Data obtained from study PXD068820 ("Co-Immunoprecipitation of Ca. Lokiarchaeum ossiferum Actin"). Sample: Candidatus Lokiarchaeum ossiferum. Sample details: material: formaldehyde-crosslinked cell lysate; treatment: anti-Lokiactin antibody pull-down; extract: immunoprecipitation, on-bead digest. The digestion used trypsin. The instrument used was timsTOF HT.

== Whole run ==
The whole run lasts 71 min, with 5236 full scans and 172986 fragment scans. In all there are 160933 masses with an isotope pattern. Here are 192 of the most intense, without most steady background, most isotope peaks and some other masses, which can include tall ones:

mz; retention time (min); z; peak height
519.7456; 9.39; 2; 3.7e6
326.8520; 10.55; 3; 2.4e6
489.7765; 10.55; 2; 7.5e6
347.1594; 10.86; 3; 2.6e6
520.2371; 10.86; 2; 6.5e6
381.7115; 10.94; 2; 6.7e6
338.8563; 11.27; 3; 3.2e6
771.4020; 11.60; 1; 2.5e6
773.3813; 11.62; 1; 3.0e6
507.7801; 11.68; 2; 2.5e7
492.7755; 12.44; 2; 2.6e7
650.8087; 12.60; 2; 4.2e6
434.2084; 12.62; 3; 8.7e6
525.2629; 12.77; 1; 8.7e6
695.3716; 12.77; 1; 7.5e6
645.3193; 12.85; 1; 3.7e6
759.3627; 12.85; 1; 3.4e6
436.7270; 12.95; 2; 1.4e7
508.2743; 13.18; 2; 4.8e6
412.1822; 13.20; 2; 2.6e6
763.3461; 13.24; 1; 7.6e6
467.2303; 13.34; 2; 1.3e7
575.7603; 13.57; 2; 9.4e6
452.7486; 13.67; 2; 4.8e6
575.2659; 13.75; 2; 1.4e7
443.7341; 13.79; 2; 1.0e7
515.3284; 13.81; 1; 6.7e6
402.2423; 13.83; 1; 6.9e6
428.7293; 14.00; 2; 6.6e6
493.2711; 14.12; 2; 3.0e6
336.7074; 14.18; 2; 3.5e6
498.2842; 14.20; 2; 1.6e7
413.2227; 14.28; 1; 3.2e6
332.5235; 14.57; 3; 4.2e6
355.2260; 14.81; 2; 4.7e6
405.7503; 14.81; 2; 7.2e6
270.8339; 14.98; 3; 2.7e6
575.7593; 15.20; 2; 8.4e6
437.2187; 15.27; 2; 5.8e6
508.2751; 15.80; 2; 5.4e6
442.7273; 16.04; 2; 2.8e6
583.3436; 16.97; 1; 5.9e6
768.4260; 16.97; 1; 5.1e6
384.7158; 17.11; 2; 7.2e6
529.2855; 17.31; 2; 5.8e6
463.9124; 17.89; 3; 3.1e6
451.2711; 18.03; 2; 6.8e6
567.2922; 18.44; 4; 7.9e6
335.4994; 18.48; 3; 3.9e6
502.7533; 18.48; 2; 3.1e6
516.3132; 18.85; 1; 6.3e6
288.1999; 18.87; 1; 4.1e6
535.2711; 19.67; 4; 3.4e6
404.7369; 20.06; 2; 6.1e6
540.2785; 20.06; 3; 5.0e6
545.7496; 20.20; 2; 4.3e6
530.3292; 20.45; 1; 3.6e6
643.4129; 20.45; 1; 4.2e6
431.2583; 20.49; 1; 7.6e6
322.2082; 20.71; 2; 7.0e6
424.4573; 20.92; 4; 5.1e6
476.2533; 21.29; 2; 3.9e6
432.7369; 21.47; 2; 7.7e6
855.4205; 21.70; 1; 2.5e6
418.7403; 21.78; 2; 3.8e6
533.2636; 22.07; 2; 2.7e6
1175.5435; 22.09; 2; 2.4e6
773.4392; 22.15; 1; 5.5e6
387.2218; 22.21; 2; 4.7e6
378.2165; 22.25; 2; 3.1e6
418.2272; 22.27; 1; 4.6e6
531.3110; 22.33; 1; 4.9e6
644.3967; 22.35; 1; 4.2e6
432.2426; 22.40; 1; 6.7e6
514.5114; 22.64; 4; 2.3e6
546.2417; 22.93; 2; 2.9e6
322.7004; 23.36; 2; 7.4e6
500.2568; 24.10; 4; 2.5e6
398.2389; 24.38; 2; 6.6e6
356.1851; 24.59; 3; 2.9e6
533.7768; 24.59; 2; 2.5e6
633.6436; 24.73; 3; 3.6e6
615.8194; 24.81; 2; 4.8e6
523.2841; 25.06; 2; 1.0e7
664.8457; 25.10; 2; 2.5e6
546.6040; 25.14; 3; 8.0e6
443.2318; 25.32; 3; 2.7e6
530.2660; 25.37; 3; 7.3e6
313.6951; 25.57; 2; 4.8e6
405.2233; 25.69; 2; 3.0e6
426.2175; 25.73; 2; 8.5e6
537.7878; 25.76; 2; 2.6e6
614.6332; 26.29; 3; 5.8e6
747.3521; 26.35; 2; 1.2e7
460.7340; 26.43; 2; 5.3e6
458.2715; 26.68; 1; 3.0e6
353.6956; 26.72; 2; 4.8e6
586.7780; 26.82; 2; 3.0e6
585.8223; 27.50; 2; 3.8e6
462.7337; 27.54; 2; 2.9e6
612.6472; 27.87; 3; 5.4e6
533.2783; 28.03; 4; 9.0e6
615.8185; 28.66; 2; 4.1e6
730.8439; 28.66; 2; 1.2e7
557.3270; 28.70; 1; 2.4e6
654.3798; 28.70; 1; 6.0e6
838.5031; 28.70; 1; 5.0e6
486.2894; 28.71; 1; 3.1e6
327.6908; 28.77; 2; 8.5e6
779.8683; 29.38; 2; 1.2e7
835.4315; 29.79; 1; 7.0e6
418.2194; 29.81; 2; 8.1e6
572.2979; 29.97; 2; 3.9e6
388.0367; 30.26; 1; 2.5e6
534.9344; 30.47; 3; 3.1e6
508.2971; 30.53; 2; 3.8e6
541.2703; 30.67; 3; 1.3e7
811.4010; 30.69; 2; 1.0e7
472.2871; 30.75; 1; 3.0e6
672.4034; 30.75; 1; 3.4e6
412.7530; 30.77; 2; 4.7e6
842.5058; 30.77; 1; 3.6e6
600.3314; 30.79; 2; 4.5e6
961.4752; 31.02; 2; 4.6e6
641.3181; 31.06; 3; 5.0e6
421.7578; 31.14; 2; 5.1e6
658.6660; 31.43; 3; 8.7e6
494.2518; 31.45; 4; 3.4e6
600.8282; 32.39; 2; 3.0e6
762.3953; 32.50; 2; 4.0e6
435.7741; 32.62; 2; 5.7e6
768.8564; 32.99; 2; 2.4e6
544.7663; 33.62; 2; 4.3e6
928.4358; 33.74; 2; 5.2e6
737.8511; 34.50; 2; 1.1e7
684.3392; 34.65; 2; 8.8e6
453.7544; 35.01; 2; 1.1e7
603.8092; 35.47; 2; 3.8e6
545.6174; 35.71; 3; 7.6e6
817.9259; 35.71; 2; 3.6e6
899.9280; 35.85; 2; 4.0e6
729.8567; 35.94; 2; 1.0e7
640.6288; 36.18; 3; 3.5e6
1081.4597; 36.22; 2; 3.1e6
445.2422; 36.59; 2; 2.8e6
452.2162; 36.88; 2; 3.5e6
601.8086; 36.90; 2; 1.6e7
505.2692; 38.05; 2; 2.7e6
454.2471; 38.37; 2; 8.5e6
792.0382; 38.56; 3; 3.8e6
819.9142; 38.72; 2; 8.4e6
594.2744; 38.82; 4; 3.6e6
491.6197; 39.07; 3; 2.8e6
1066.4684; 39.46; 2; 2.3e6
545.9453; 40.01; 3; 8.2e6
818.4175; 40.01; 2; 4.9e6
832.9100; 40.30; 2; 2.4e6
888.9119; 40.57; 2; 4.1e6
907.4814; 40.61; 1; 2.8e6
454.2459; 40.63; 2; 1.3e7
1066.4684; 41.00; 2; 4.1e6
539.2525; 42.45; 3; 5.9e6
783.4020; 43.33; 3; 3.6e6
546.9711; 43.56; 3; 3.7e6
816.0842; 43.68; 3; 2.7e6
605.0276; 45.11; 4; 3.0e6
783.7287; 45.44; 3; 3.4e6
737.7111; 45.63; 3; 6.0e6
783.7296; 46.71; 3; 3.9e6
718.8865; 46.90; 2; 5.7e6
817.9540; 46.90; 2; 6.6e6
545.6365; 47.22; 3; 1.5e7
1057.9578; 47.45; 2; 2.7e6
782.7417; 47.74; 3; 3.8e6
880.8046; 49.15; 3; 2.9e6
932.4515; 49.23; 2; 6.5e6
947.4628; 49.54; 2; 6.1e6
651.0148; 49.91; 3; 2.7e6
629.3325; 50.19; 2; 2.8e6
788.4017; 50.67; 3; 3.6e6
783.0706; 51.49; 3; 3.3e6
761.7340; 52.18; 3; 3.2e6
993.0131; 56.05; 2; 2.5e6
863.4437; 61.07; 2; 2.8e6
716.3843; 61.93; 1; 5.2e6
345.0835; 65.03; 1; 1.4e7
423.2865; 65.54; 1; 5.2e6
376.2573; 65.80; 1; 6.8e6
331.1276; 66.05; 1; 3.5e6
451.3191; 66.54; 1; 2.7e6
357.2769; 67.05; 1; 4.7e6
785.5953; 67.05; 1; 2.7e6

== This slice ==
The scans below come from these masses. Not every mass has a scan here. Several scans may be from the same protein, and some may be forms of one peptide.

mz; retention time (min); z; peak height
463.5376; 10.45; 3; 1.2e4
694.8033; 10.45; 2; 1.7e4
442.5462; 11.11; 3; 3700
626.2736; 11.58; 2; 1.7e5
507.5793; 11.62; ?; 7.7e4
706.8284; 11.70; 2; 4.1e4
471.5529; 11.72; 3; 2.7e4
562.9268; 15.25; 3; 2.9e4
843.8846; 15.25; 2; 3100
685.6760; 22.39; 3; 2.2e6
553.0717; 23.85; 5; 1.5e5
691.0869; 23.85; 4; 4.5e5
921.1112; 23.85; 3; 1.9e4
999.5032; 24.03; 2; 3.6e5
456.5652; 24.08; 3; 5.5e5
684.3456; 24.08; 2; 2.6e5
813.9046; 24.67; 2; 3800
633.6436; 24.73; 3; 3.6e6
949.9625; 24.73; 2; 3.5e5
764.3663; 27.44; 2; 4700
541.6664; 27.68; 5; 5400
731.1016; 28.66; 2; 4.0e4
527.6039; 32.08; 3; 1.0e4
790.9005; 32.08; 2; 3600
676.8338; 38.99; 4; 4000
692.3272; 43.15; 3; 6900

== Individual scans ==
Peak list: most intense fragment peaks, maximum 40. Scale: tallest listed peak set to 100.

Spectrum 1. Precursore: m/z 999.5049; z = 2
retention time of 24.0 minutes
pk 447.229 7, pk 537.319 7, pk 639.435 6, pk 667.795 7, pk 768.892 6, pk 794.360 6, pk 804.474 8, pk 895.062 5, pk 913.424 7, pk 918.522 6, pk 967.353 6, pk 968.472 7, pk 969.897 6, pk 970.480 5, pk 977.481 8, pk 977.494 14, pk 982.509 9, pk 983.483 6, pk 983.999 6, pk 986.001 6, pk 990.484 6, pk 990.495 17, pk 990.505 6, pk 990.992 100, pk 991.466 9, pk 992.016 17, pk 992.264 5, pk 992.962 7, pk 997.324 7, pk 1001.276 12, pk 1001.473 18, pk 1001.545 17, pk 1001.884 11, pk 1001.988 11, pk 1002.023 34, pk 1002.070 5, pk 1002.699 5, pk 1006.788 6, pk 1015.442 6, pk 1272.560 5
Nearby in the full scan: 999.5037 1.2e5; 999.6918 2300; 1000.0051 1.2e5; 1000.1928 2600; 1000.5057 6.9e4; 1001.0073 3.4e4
Candidate: RVLGQLHGGPSSCSATGTNR
Estimated probability: 60%
Other contenders: none
Source protein: Protease 1 (P15636, Achromobacter lyticus), a common contaminant, if the peptide is right
Peak annotations: 990.99 (prec-17^2+), 990.50 (prec-18^2+), 804.47 (b7), 537.32 (b5-17), 447.23 (y4), 918.52 (b9)

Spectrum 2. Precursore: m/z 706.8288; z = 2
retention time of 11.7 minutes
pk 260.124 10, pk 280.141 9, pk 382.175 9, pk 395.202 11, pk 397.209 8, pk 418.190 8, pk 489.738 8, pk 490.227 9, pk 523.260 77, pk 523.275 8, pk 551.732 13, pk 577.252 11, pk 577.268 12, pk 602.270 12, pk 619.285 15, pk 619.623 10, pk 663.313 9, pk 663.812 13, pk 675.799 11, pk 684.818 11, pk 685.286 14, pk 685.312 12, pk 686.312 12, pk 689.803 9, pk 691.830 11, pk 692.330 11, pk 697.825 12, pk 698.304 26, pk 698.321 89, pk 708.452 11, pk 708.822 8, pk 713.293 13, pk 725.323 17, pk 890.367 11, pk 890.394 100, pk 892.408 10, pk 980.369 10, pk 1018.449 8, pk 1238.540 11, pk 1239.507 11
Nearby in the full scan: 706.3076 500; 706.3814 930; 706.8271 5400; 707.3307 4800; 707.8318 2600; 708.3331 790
Candidate: SATGTNRSDQYGR
Estimated probability: 99%
Other contenders: none
Source protein: Protease 1 (P15636, Achromobacter lyticus), a common contaminant
Peak annotations: 890.39 (b9), 698.32 (prec-17^2+), 523.26 (y4), 725.32 (y6), 619.29 (y11-17^2+), 663.81 (y12^2+ 13C), 697.83 (prec-18^2+), 577.27 (y10^2+), 395.20 (y3), 1238.54 (b12), 260.12 (b3), 663.31 (y12^2+), 418.19 (b5), 1018.45 (b10)

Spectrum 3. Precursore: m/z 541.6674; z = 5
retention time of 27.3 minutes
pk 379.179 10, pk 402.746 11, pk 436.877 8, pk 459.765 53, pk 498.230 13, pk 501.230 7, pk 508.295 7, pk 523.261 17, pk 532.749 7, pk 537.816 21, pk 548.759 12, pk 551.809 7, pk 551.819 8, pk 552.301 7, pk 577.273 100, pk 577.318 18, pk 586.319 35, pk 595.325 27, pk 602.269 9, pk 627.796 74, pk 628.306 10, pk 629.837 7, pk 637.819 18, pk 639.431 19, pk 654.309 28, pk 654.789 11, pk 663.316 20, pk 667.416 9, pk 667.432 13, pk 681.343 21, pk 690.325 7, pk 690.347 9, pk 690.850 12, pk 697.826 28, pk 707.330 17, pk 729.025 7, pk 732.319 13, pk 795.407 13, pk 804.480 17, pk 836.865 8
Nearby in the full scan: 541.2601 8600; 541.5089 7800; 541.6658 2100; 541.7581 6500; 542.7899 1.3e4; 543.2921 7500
Relative to scan 2, this peptide measures about 1291.66 Da heavier. Shared peaks include scan 2's y4, y10^2+ and y12^2+.
Candidate: RVLGQLHGGPSSCSATGTNRSDQYGR
Estimated probability: 90%
Other contenders: none
Source protein: Protease 1 (P15636, Achromobacter lyticus), a common contaminant
Peak annotations: 577.27 (y10^2+), 627.80 (y11^2+), 459.77 (b9^2+), 586.32 (b12-18^2+), 697.83 (y13-18^2+), 654.31 (y12-18^2+), 595.33 (b12^2+), 681.34 (b14-18^2+), 663.32 (y12^2+), 639.43 (a6), 637.82 (b13-18^2+), 523.26 (y4), 804.48 (b7), 498.23 (y8^2+), 667.43 (b6), 548.76 (y9^2+), 690.85 (b14^2+ 13C), 402.75 (b7^2+), 654.79 (y12-17^2+), 690.35 (b14^2+), 836.87 (y16-17^2+), 508.30 (b10^2+), 551.81 (b11^2+)

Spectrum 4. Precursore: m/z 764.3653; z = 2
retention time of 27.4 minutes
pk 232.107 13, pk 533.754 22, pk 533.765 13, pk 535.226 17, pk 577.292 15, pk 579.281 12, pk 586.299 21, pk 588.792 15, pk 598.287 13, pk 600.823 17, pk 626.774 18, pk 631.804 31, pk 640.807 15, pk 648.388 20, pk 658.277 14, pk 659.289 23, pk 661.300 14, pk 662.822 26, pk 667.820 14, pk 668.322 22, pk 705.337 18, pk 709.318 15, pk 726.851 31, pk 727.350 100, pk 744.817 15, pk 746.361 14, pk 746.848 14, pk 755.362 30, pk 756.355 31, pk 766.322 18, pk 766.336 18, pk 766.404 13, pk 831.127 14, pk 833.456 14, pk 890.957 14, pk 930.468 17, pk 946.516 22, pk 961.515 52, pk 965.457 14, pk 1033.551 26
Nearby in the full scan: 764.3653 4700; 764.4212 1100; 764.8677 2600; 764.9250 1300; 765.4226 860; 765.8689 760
Candidate: VLGQLHGGPSSC[Carbamidomethyl]SATG
Estimated probability: 75%
Other contenders: none
Source protein: Protease 1 (P15636, Achromobacter lyticus), a common contaminant, if the peptide is right
Peak annotations: 726.85 (b15^2+), 631.80 (b13-18^2+), 755.36 (prec-18^2+), 1033.55 (b11), 668.32 (b14-17^2+ 13C), 946.52 (b10), 648.39 (b6), 640.81 (b13^2+), 667.82 (b14-17^2+), 658.28 (y14^2+)

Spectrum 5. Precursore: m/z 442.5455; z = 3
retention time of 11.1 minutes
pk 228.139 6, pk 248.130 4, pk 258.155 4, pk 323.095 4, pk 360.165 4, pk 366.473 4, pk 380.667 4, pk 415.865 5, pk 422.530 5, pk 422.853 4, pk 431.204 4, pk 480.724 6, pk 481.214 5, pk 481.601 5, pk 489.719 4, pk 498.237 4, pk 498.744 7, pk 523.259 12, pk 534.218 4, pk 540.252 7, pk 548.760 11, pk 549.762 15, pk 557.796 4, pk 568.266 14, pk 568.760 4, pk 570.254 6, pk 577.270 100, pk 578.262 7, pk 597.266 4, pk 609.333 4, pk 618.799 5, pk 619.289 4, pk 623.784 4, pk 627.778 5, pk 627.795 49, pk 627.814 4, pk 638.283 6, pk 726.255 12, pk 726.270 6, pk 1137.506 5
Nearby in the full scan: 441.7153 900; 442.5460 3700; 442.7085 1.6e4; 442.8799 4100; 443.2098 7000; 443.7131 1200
Against scan 2, this peptide measures about 87.03 Da lighter. The peaks in common include scan 2's y4 and y10^2+. Moved by the same mass: that scan's y6 to 638.28 (y5 here).
Candidate: ATGTNRSDQYGR
Estimated probability: 99%
Other contenders: none
Source protein: Protease 1 (P15636, Achromobacter lyticus), a common contaminant
Peak annotations: 577.27 (y10^2+), 627.80 (y11^2+), 568.27 (y10-18^2+), 523.26 (y4), 548.76 (y9^2+), 540.25 (y9-17^2+), 638.28 (y5), 618.80 (y11-18^2+), 489.72 (y8-17^2+), 498.24 (y8^2+), 619.29 (y11-17^2+), 568.76 (y10-17^2+)

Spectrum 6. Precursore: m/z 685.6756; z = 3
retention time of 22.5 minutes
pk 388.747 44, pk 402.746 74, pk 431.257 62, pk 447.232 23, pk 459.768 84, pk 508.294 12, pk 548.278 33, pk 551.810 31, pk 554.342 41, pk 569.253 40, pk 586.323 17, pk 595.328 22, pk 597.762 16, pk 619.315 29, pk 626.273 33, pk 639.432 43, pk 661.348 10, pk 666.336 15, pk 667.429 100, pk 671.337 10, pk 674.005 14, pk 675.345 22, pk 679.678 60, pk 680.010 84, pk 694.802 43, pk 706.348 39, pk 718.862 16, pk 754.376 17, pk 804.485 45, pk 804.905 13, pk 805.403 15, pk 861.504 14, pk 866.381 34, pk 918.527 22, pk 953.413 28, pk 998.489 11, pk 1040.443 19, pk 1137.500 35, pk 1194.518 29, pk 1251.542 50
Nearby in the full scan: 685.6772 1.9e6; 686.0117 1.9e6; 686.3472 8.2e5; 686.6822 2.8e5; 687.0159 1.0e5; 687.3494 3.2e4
Against scan 3, the neutral mass is about 649.30 Da lighter. Recurring here: that scan's b6, b7, b7^2+, b9^2+, b10^2+, b11^2+ and b12^2+.
Candidate: RVLGQLHGGPSSC[Carbamidomethyl]SATGTNR
Estimated probability: 99%
Other contenders: none
Source protein: Protease 1 (P15636, Achromobacter lyticus), a common contaminant
Peak annotations: 667.43 (b6), 459.77 (b9^2+), 680.01 (prec-18^3+ 13C), 402.75 (b7^2+), 431.26 (b8^2+), 679.68 (prec-18^3+), 1251.54 (y13), 804.49 (b7), 639.43 (a6), 694.80 (y14^2+), 554.34 (b5), 569.25 (y11^2+), 706.35 (y7), 1137.50 (y11), 866.38 (y8), 548.28 (y5), 626.27 (y13^2+), 551.81 (b11^2+), 1194.52 (y12), 619.32 (y6), 953.41 (y9), 447.23 (y4), 918.53 (b9), 595.33 (b12^2+), 675.35 (b13^2+), 1040.44 (y10), 586.32 (b12-18^2+), 754.38 (b15^2+), 597.76 (y12^2+), 718.86 (b14^2+), 805.40 (b16^2+ 13C), 666.34 (b13-18^2+), 861.50 (b8), 804.91 (b16^2+), 508.29 (b10^2+)

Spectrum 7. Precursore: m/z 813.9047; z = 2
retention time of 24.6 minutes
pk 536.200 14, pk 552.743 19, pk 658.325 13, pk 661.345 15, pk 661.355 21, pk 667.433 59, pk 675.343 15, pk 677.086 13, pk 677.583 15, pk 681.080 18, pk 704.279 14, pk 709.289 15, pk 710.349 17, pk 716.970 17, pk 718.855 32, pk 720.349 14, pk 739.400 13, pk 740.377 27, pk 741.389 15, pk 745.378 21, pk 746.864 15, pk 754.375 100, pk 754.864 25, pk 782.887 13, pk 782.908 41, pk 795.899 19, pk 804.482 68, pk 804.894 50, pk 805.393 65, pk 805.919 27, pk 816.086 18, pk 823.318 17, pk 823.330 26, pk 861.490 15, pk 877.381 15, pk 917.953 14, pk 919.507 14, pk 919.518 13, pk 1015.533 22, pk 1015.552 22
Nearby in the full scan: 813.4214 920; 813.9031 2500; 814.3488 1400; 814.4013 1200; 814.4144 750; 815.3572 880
Compared with scan 6, this peptide measures about 428.21 Da lighter. The peaks in common include that scan's b6, b7, b8, b13^2+, b14^2+ and b15^2+. Moved by the same mass: scan 6's y11 to 709.29 (y7 here), y13 to 823.33 (y9 here).
Candidate: RVLGQLHGGPSSC[Carbamidomethyl]SAT
Estimated probability: 75%
Other contenders: none
Source protein: Protease 1 (P15636, Achromobacter lyticus), a common contaminant, if the peptide is right
Peak annotations: 754.38 (b15^2+), 804.48 (b7), 805.39 (prec-17^2+), 667.43 (b6), 804.89 (prec-18^2+), 718.86 (b14^2+), 823.33 (y9), 745.38 (b15-18^2+), 710.35 (b14-17^2+), 709.29 (y7), 675.34 (b13^2+), 861.49 (b8)

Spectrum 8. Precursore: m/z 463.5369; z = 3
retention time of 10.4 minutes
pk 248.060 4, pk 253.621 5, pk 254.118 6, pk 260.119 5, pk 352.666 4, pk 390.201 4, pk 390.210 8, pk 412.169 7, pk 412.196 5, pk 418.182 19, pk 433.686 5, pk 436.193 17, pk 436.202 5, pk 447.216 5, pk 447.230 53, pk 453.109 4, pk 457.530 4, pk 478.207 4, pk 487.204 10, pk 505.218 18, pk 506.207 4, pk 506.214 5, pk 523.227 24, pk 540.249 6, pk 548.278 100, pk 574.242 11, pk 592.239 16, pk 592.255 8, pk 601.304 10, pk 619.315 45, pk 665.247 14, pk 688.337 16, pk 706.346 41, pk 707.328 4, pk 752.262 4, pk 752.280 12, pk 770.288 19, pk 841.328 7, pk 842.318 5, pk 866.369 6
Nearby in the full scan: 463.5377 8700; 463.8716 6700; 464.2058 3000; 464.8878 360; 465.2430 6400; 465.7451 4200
Against scan 6, this peptide measures about 666.42 Da lighter. Shared peaks include that scan's y4, y5, y6, y7 and y8.
Candidate: HGGPSSC[Carbamidomethyl]SATGTNR
Estimated probability: 99%
Other contenders: none
Source protein: Protease 1 (P15636, Achromobacter lyticus), a common contaminant
Peak annotations: 548.28 (y5), 447.23 (y4), 619.32 (y6), 706.35 (y7), 523.23 (b6), 418.18 (b5-18), 770.29 (b8), 505.22 (b6-18), 436.19 (b5), 688.34 (y7-18), 665.25 (b7-18), 752.28 (b8-18), 601.30 (y6-18), 390.21 (y3), 841.33 (b9), 866.37 (y8), 457.53 (prec-18^3+)

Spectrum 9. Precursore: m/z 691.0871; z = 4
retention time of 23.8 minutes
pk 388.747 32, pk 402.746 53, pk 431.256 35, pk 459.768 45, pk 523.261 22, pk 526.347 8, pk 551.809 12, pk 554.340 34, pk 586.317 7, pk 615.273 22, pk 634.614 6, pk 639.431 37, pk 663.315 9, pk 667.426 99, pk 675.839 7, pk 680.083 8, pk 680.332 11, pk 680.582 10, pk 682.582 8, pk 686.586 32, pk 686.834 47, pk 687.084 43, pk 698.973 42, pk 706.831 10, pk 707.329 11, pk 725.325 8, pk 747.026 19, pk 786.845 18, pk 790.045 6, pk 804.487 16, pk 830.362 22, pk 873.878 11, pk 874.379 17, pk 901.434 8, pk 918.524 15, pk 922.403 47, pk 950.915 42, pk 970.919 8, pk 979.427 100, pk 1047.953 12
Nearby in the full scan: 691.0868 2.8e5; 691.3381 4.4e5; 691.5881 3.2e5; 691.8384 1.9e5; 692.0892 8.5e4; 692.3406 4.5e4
Relative to scan 3, this peptide measures about 57.02 Da heavier. Recurring here: that scan's b6, b7, b7^2+, b9^2+, b11^2+, y4 and y12^2+.
Candidate: RVLGQLHGGPSSC[Carbamidomethyl]SATGTNRSDQYGR
Estimated probability: 90%
Other contenders: none
Source protein: Protease 1 (P15636, Achromobacter lyticus), a common contaminant
Peak annotations: 979.43 (y19^2+), 667.43 (b6), 402.75 (b7^2+), 686.83 (prec-17^4+), 922.40 (y17^2+), 459.77 (b9^2+), 687.08 (prec-17^4+ 13C), 950.92 (y18^2+), 698.97 (y20^3+), 639.43 (a6), 431.26 (b8^2+), 554.34 (b5), 686.59 (prec-18^4+), 523.26 (y4), 615.27 (y17^3+), 830.36 (y15^2+), 747.03 (b22^3+), 786.85 (y14^2+), 874.38 (y16^2+ 13C), 804.49 (b7), 918.52 (b9), 551.81 (b11^2+), 1047.95 (y20^2+), 873.88 (y16^2+), 707.33 (y13^2+ 13C), 706.83 (y13^2+), 663.32 (y12^2+), 526.35 (a5), 725.33 (y6), 970.92 (y19-17^2+), 586.32 (b12-18^2+)

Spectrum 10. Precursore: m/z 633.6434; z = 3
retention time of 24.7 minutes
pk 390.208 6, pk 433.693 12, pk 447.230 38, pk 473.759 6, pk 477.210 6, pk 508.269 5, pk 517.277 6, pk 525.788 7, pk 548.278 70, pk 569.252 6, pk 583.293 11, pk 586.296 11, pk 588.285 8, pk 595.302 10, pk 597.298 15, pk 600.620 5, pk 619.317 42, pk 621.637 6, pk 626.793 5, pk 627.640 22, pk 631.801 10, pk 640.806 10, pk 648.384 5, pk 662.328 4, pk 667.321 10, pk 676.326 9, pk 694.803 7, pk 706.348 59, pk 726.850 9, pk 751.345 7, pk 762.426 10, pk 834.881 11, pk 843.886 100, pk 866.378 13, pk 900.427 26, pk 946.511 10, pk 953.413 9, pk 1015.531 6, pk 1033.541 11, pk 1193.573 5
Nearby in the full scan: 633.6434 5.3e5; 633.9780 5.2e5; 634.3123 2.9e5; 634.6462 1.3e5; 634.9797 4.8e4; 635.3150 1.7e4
Compared with scan 6, this peptide measures about 156.10 Da lighter. Shared peaks include scan 6's y4, y5, y6, y7, y8, y9, y11^2+ and y14^2+. Moved by the same mass, divided by the ion's charge: that scan's b7 to 648.38 (b6 here), b9 to 762.43 (b8 here), b11^2+ to 473.76 (b10^2+ here), b12^2+ to 517.28 (b11^2+ here), b14^2+ to 640.81 (b13^2+ here).
Candidate: VLGQLHGGPSSC[Carbamidomethyl]SATGTNR
Estimated probability: 99%
Other contenders: none
Source protein: Protease 1 (P15636, Achromobacter lyticus), a common contaminant
Peak annotations: 843.89 (y17^2+), 548.28 (y5), 706.35 (y7), 619.32 (y6), 447.23 (y4), 900.43 (y18^2+), 627.64 (prec-18^3+), 866.38 (y8), 433.69 (y8^2+), 1033.54 (b11), 834.88 (y17-18^2+), 667.32 (b14-18^2+), 762.43 (b8), 631.80 (b13-18^2+), 946.51 (b10), 640.81 (b13^2+), 676.33 (b14^2+), 953.41 (y9), 726.85 (b15^2+), 588.29 (b12-18^2+), 694.80 (y14^2+), 751.35 (y15^2+), 517.28 (b11^2+), 569.25 (y11^2+), 390.21 (y3), 477.21 (y9^2+), 1015.53 (b11-18), 473.76 (b10^2+), 648.38 (b6), 508.27 (b11-18^2+), 600.62 (y18^3+), 1193.57 (b12)

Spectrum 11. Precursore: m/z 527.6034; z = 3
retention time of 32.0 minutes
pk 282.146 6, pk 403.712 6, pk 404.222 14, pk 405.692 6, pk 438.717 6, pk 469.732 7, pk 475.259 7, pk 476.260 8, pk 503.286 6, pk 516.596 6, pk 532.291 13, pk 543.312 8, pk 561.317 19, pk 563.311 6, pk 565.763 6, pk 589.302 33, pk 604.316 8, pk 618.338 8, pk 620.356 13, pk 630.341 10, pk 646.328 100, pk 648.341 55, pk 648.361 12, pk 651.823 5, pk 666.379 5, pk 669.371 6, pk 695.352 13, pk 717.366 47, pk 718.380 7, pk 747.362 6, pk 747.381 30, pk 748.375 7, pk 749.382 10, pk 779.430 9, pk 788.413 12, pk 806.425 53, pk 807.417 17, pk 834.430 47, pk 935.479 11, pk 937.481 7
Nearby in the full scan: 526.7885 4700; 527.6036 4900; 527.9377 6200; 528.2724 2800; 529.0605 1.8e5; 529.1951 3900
Candidate: GRVFTSWTGGGAAASR
Estimated probability: 99%
Other contenders: none
Source protein: Protease 1 (P15636, Achromobacter lyticus), a common contaminant
Peak annotations: 646.33 (y8), 648.34 (b6), 834.43 (b7), 589.30 (y7), 747.38 (y9), 561.32 (b5), 404.22 (y4), 532.29 (y6), 620.36 (a6), 935.48 (b8), 630.34 (b6-18), 543.31 (b5-18), 475.26 (y5), 651.82 (b14-17^2+)

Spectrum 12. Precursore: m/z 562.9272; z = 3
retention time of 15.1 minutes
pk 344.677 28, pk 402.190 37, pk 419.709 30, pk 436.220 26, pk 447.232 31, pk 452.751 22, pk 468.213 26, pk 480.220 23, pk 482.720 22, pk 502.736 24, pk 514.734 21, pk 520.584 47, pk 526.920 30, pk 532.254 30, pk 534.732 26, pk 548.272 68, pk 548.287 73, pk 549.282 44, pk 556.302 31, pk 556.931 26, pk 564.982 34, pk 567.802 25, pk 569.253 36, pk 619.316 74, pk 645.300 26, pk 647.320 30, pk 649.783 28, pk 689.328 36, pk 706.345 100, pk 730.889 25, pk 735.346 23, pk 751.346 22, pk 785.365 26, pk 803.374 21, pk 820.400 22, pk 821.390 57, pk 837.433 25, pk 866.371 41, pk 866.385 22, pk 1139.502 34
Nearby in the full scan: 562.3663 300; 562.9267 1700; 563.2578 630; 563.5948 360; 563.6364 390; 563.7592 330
Compared with scan 10, the neutral mass is about 212.15 Da lighter. Shared peaks include scan 10's y4, y5, y6, y7, y8, y11^2+ and y15^2+. Shifted by that mass, divided by the ion's charge: scan 10's b11 to 821.39 (b9 here), b13^2+ to 534.73 (b11^2+ here).
Candidate: GQLHGGPSSC[Carbamidomethyl]SATGTNR
Estimated probability: 99%
Other contenders: none
Source protein: Protease 1 (P15636, Achromobacter lyticus), a common contaminant
Peak annotations: 706.35 (y7), 619.32 (y6), 548.27 (y5), 821.39 (b9), 402.19 (b9-18^2+), 689.33 (y7-17), 569.25 (y11^2+), 1139.50 (b12), 447.23 (y4), 647.32 (b7), 344.68 (y7-18^2+), 556.93 (prec-18^3+), 534.73 (b11^2+), 866.39 (y8), 751.35 (y15^2+), 803.37 (b9-18)

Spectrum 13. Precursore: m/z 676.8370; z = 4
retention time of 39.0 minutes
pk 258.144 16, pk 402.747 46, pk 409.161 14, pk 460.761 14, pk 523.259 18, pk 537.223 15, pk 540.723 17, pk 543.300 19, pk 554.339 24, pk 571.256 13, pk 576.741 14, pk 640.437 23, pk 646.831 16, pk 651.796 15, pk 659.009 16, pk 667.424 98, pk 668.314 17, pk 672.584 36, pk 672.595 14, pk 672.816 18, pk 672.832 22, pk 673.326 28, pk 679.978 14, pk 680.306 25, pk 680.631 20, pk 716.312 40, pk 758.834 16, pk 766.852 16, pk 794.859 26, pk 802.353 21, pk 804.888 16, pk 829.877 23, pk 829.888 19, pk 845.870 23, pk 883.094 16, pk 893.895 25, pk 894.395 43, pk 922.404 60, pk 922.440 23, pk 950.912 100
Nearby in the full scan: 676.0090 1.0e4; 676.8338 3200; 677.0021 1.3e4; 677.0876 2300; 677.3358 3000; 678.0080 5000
Same neutral mass as scan 3, at another charge, but 12 min later. The peaks in common include scan 3's b6, b7^2+ and y4.
Candidate: RVLGQLHGGPSSCSATGTNRSDQYGR
Estimated probability: 90%
Other contenders: none
Source protein: Protease 1 (P15636, Achromobacter lyticus), a common contaminant
Peak annotations: 950.91 (y19^2+), 667.42 (b6), 922.40 (y18^2+), 402.75 (b7^2+), 894.40 (y17^2+ 13C), 672.58 (prec-17^4+), 893.90 (y17^2+), 554.34 (b5), 672.83 (prec-17^4+ 13C), 543.30 (b11-17^2+), 523.26 (y4), 804.89 (b17^2+), 646.83 (b13^2+)

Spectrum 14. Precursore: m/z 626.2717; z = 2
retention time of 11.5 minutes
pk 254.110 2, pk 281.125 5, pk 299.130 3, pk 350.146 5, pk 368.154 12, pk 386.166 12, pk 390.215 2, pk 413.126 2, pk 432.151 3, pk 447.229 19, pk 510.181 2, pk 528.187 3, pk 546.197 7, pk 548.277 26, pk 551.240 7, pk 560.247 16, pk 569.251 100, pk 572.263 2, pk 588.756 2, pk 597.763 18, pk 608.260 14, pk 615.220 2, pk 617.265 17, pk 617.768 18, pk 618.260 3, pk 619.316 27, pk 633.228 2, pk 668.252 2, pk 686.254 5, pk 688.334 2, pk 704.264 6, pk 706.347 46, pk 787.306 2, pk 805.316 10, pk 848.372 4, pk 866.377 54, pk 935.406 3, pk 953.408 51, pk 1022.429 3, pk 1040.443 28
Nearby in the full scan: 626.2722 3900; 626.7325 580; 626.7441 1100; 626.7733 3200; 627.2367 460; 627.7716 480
Relative to scan 8, the neutral mass is about 137.06 Da lighter. The peaks in common include scan 8's y4, y5, y6, y7 and y8. Shifted by that mass: scan 8's b6 to 386.17 (b5 here), b8 to 633.23 (b7 here), b9 to 704.26 (b8 here).
Candidate: GGPSSC[Carbamidomethyl]SATGTNR
Estimated probability: 99%
Other contenders: none
Source protein: Protease 1 (P15636, Achromobacter lyticus), a common contaminant
Peak annotations: 569.25 (y11^2+), 866.38 (y8), 953.41 (y9), 706.35 (y7), 1040.44 (y10), 619.32 (y6), 548.28 (y5), 447.23 (y4), 617.77 (prec-18^2+ 13C), 597.76 (y12^2+), 617.27 (prec-18^2+), 560.25 (y11-18^2+), 368.15 (b5-18), 386.17 (b5), 805.32 (b9), 546.20 (b6), 704.26 (b8), 686.25 (b8-18), 281.13 (b4-18), 848.37 (y8-18), 528.19 (b6-18), 1022.43 (y10-18), 432.15 (internal PSSC[Carbamidomethyl]), 935.41 (y9-18), 633.23 (b7), 787.31 (b9-18), 588.76 (y12-18^2+), 688.33 (y7-18), 615.22 (b7-18)

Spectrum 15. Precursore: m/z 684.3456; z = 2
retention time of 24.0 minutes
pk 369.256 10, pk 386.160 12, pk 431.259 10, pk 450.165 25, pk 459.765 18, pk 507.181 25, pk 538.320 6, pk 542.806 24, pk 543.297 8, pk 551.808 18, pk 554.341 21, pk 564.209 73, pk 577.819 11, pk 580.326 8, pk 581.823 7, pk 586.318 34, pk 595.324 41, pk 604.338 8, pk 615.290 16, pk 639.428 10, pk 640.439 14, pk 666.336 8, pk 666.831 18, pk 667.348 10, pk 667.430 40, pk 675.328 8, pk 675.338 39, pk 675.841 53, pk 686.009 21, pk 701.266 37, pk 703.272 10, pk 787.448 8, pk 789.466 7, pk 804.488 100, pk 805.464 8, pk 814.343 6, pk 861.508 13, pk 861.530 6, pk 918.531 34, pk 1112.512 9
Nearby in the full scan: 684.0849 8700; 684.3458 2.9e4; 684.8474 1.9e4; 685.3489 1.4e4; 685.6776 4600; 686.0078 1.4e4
Relative to scan 6, the neutral mass is about 687.33 Da lighter. The peaks in common include that scan's b6, b7, b8, b8^2+, b9, b9^2+, b11^2+ and b12^2+. Moved by the same mass: that scan's y11 to 450.17 (y4 here), y12 to 507.18 (y5 here), y13 to 564.21 (y6 here).
Candidate: RVLGQLHGGPSSC[Carbamidomethyl]
Estimated probability: 99%
Other contenders: none
Source protein: Protease 1 (P15636, Achromobacter lyticus), a common contaminant
Peak annotations: 804.49 (b7), 564.21 (y6), 675.84 (prec-17^2+), 595.32 (b12^2+), 667.43 (b6), 675.34 (prec-18^2+), 701.27 (y7), 586.32 (b12-18^2+), 918.53 (b9), 450.17 (y4), 507.18 (y5), 542.81 (b11-18^2+), 554.34 (b5), 459.77 (b9^2+), 551.81 (b11^2+), 861.51 (b8), 369.26 (b3), 639.43 (a6), 431.26 (b8^2+), 1112.51 (y11), 787.45 (b7-17), 543.30 (b11-17^2+), 814.34 (y8)

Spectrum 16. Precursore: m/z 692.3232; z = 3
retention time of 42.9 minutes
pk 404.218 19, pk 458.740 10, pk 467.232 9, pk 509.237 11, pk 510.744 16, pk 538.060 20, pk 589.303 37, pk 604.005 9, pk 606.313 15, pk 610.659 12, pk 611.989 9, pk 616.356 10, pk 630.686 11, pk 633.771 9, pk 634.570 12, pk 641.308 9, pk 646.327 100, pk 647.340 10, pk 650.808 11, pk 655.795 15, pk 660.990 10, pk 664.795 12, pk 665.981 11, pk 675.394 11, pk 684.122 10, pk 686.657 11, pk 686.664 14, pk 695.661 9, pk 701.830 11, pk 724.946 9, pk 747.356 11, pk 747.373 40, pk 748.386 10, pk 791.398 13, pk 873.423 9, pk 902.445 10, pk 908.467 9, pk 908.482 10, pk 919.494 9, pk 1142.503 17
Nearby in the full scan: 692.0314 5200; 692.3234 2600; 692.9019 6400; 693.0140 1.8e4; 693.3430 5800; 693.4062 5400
Candidate: SDQ[Deamidated]YGRVFTSWTGGGAAASR
Estimated probability: 50%
Other contenders: none
Source protein: Protease 1 (P15636, Achromobacter lyticus), a common contaminant, if the peptide is right
Peak annotations: 646.33 (y8), 747.37 (y9), 589.30 (y7), 404.22 (y4), 1142.50 (b10), 510.74 (y11^2+), 655.80 (b11-18^2+), 664.80 (b11^2+), 686.66 (prec-17^3+), 467.23 (y10^2+)

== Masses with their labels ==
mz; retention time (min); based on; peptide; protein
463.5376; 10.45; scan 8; HGGPSSC[Carbamidomethyl]SATGTNR; Protease 1 (P15636) of Achromobacter lyticus, a contaminant
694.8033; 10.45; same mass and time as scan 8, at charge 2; HGGPSSC[Carbamidomethyl]SATGTNR; Protease 1 (P15636) of Achromobacter lyticus, a contaminant
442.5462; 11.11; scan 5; ATGTNRSDQYGR; Protease 1 (P15636) of Achromobacter lyticus, a contaminant
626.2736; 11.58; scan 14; GGPSSC[Carbamidomethyl]SATGTNR; Protease 1 (P15636) of Achromobacter lyticus, a contaminant
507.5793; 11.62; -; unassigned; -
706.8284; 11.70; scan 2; SATGTNRSDQYGR; Protease 1 (P15636) of Achromobacter lyticus, a contaminant
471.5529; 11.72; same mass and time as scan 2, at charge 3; SATGTNRSDQYGR; Protease 1 (P15636) of Achromobacter lyticus, a contaminant
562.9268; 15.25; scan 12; GQLHGGPSSC[Carbamidomethyl]SATGTNR; Protease 1 (P15636) of Achromobacter lyticus, a contaminant
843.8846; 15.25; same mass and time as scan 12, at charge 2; GQLHGGPSSC[Carbamidomethyl]SATGTNR; Protease 1 (P15636) of Achromobacter lyticus, a contaminant
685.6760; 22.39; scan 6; RVLGQLHGGPSSC[Carbamidomethyl]SATGTNR; Protease 1 (P15636) of Achromobacter lyticus, a contaminant
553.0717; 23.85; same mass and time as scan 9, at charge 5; RVLGQLHGGPSSC[Carbamidomethyl]SATGTNRSDQYGR; Protease 1 (P15636) of Achromobacter lyticus, a contaminant
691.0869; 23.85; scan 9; RVLGQLHGGPSSC[Carbamidomethyl]SATGTNRSDQYGR; Protease 1 (P15636) of Achromobacter lyticus, a contaminant
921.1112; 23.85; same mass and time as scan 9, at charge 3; RVLGQLHGGPSSC[Carbamidomethyl]SATGTNRSDQYGR; Protease 1 (P15636) of Achromobacter lyticus, a contaminant
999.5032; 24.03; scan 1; RVLGQLHGGPSSCSATGTNR (uncertain); Protease 1 (P15636) of Achromobacter lyticus, a contaminant, if the peptide is right
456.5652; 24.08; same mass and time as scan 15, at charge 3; RVLGQLHGGPSSC[Carbamidomethyl]; Protease 1 (P15636) of Achromobacter lyticus, a contaminant
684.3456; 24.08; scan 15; RVLGQLHGGPSSC[Carbamidomethyl]; Protease 1 (P15636) of Achromobacter lyticus, a contaminant
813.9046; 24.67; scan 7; RVLGQLHGGPSSC[Carbamidomethyl]SAT (uncertain); Protease 1 (P15636) of Achromobacter lyticus, a contaminant, if the peptide is right
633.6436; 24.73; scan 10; VLGQLHGGPSSC[Carbamidomethyl]SATGTNR; Protease 1 (P15636) of Achromobacter lyticus, a contaminant
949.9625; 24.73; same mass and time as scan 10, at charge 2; VLGQLHGGPSSC[Carbamidomethyl]SATGTNR; Protease 1 (P15636) of Achromobacter lyticus, a contaminant
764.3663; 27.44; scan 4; VLGQLHGGPSSC[Carbamidomethyl]SATG (uncertain); Protease 1 (P15636) of Achromobacter lyticus, a contaminant, if the peptide is right
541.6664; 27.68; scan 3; RVLGQLHGGPSSCSATGTNRSDQYGR; Protease 1 (P15636) of Achromobacter lyticus, a contaminant
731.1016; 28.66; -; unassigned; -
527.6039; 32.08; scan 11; GRVFTSWTGGGAAASR; Protease 1 (P15636) of Achromobacter lyticus, a contaminant
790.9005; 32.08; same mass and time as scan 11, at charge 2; GRVFTSWTGGGAAASR; Protease 1 (P15636) of Achromobacter lyticus, a contaminant
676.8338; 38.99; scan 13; RVLGQLHGGPSSCSATGTNRSDQYGR; Protease 1 (P15636) of Achromobacter lyticus, a contaminant
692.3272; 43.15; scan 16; SDQ[Deamidated]YGRVFTSWTGGGAAASR (only a guess); Protease 1 (P15636) of Achromobacter lyticus, a contaminant, if the peptide is right

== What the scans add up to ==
- Scans 2, 3, 5, 6, 8, 9, 10, 11, 12, 13, 14 and 15: 10 peptides of Protease 1 (P15636, Achromobacter lyticus), a common contaminant. These scans cover residues 409-448 of its 653 residues. Scans 1, 4, 7 and 16 may belong here too.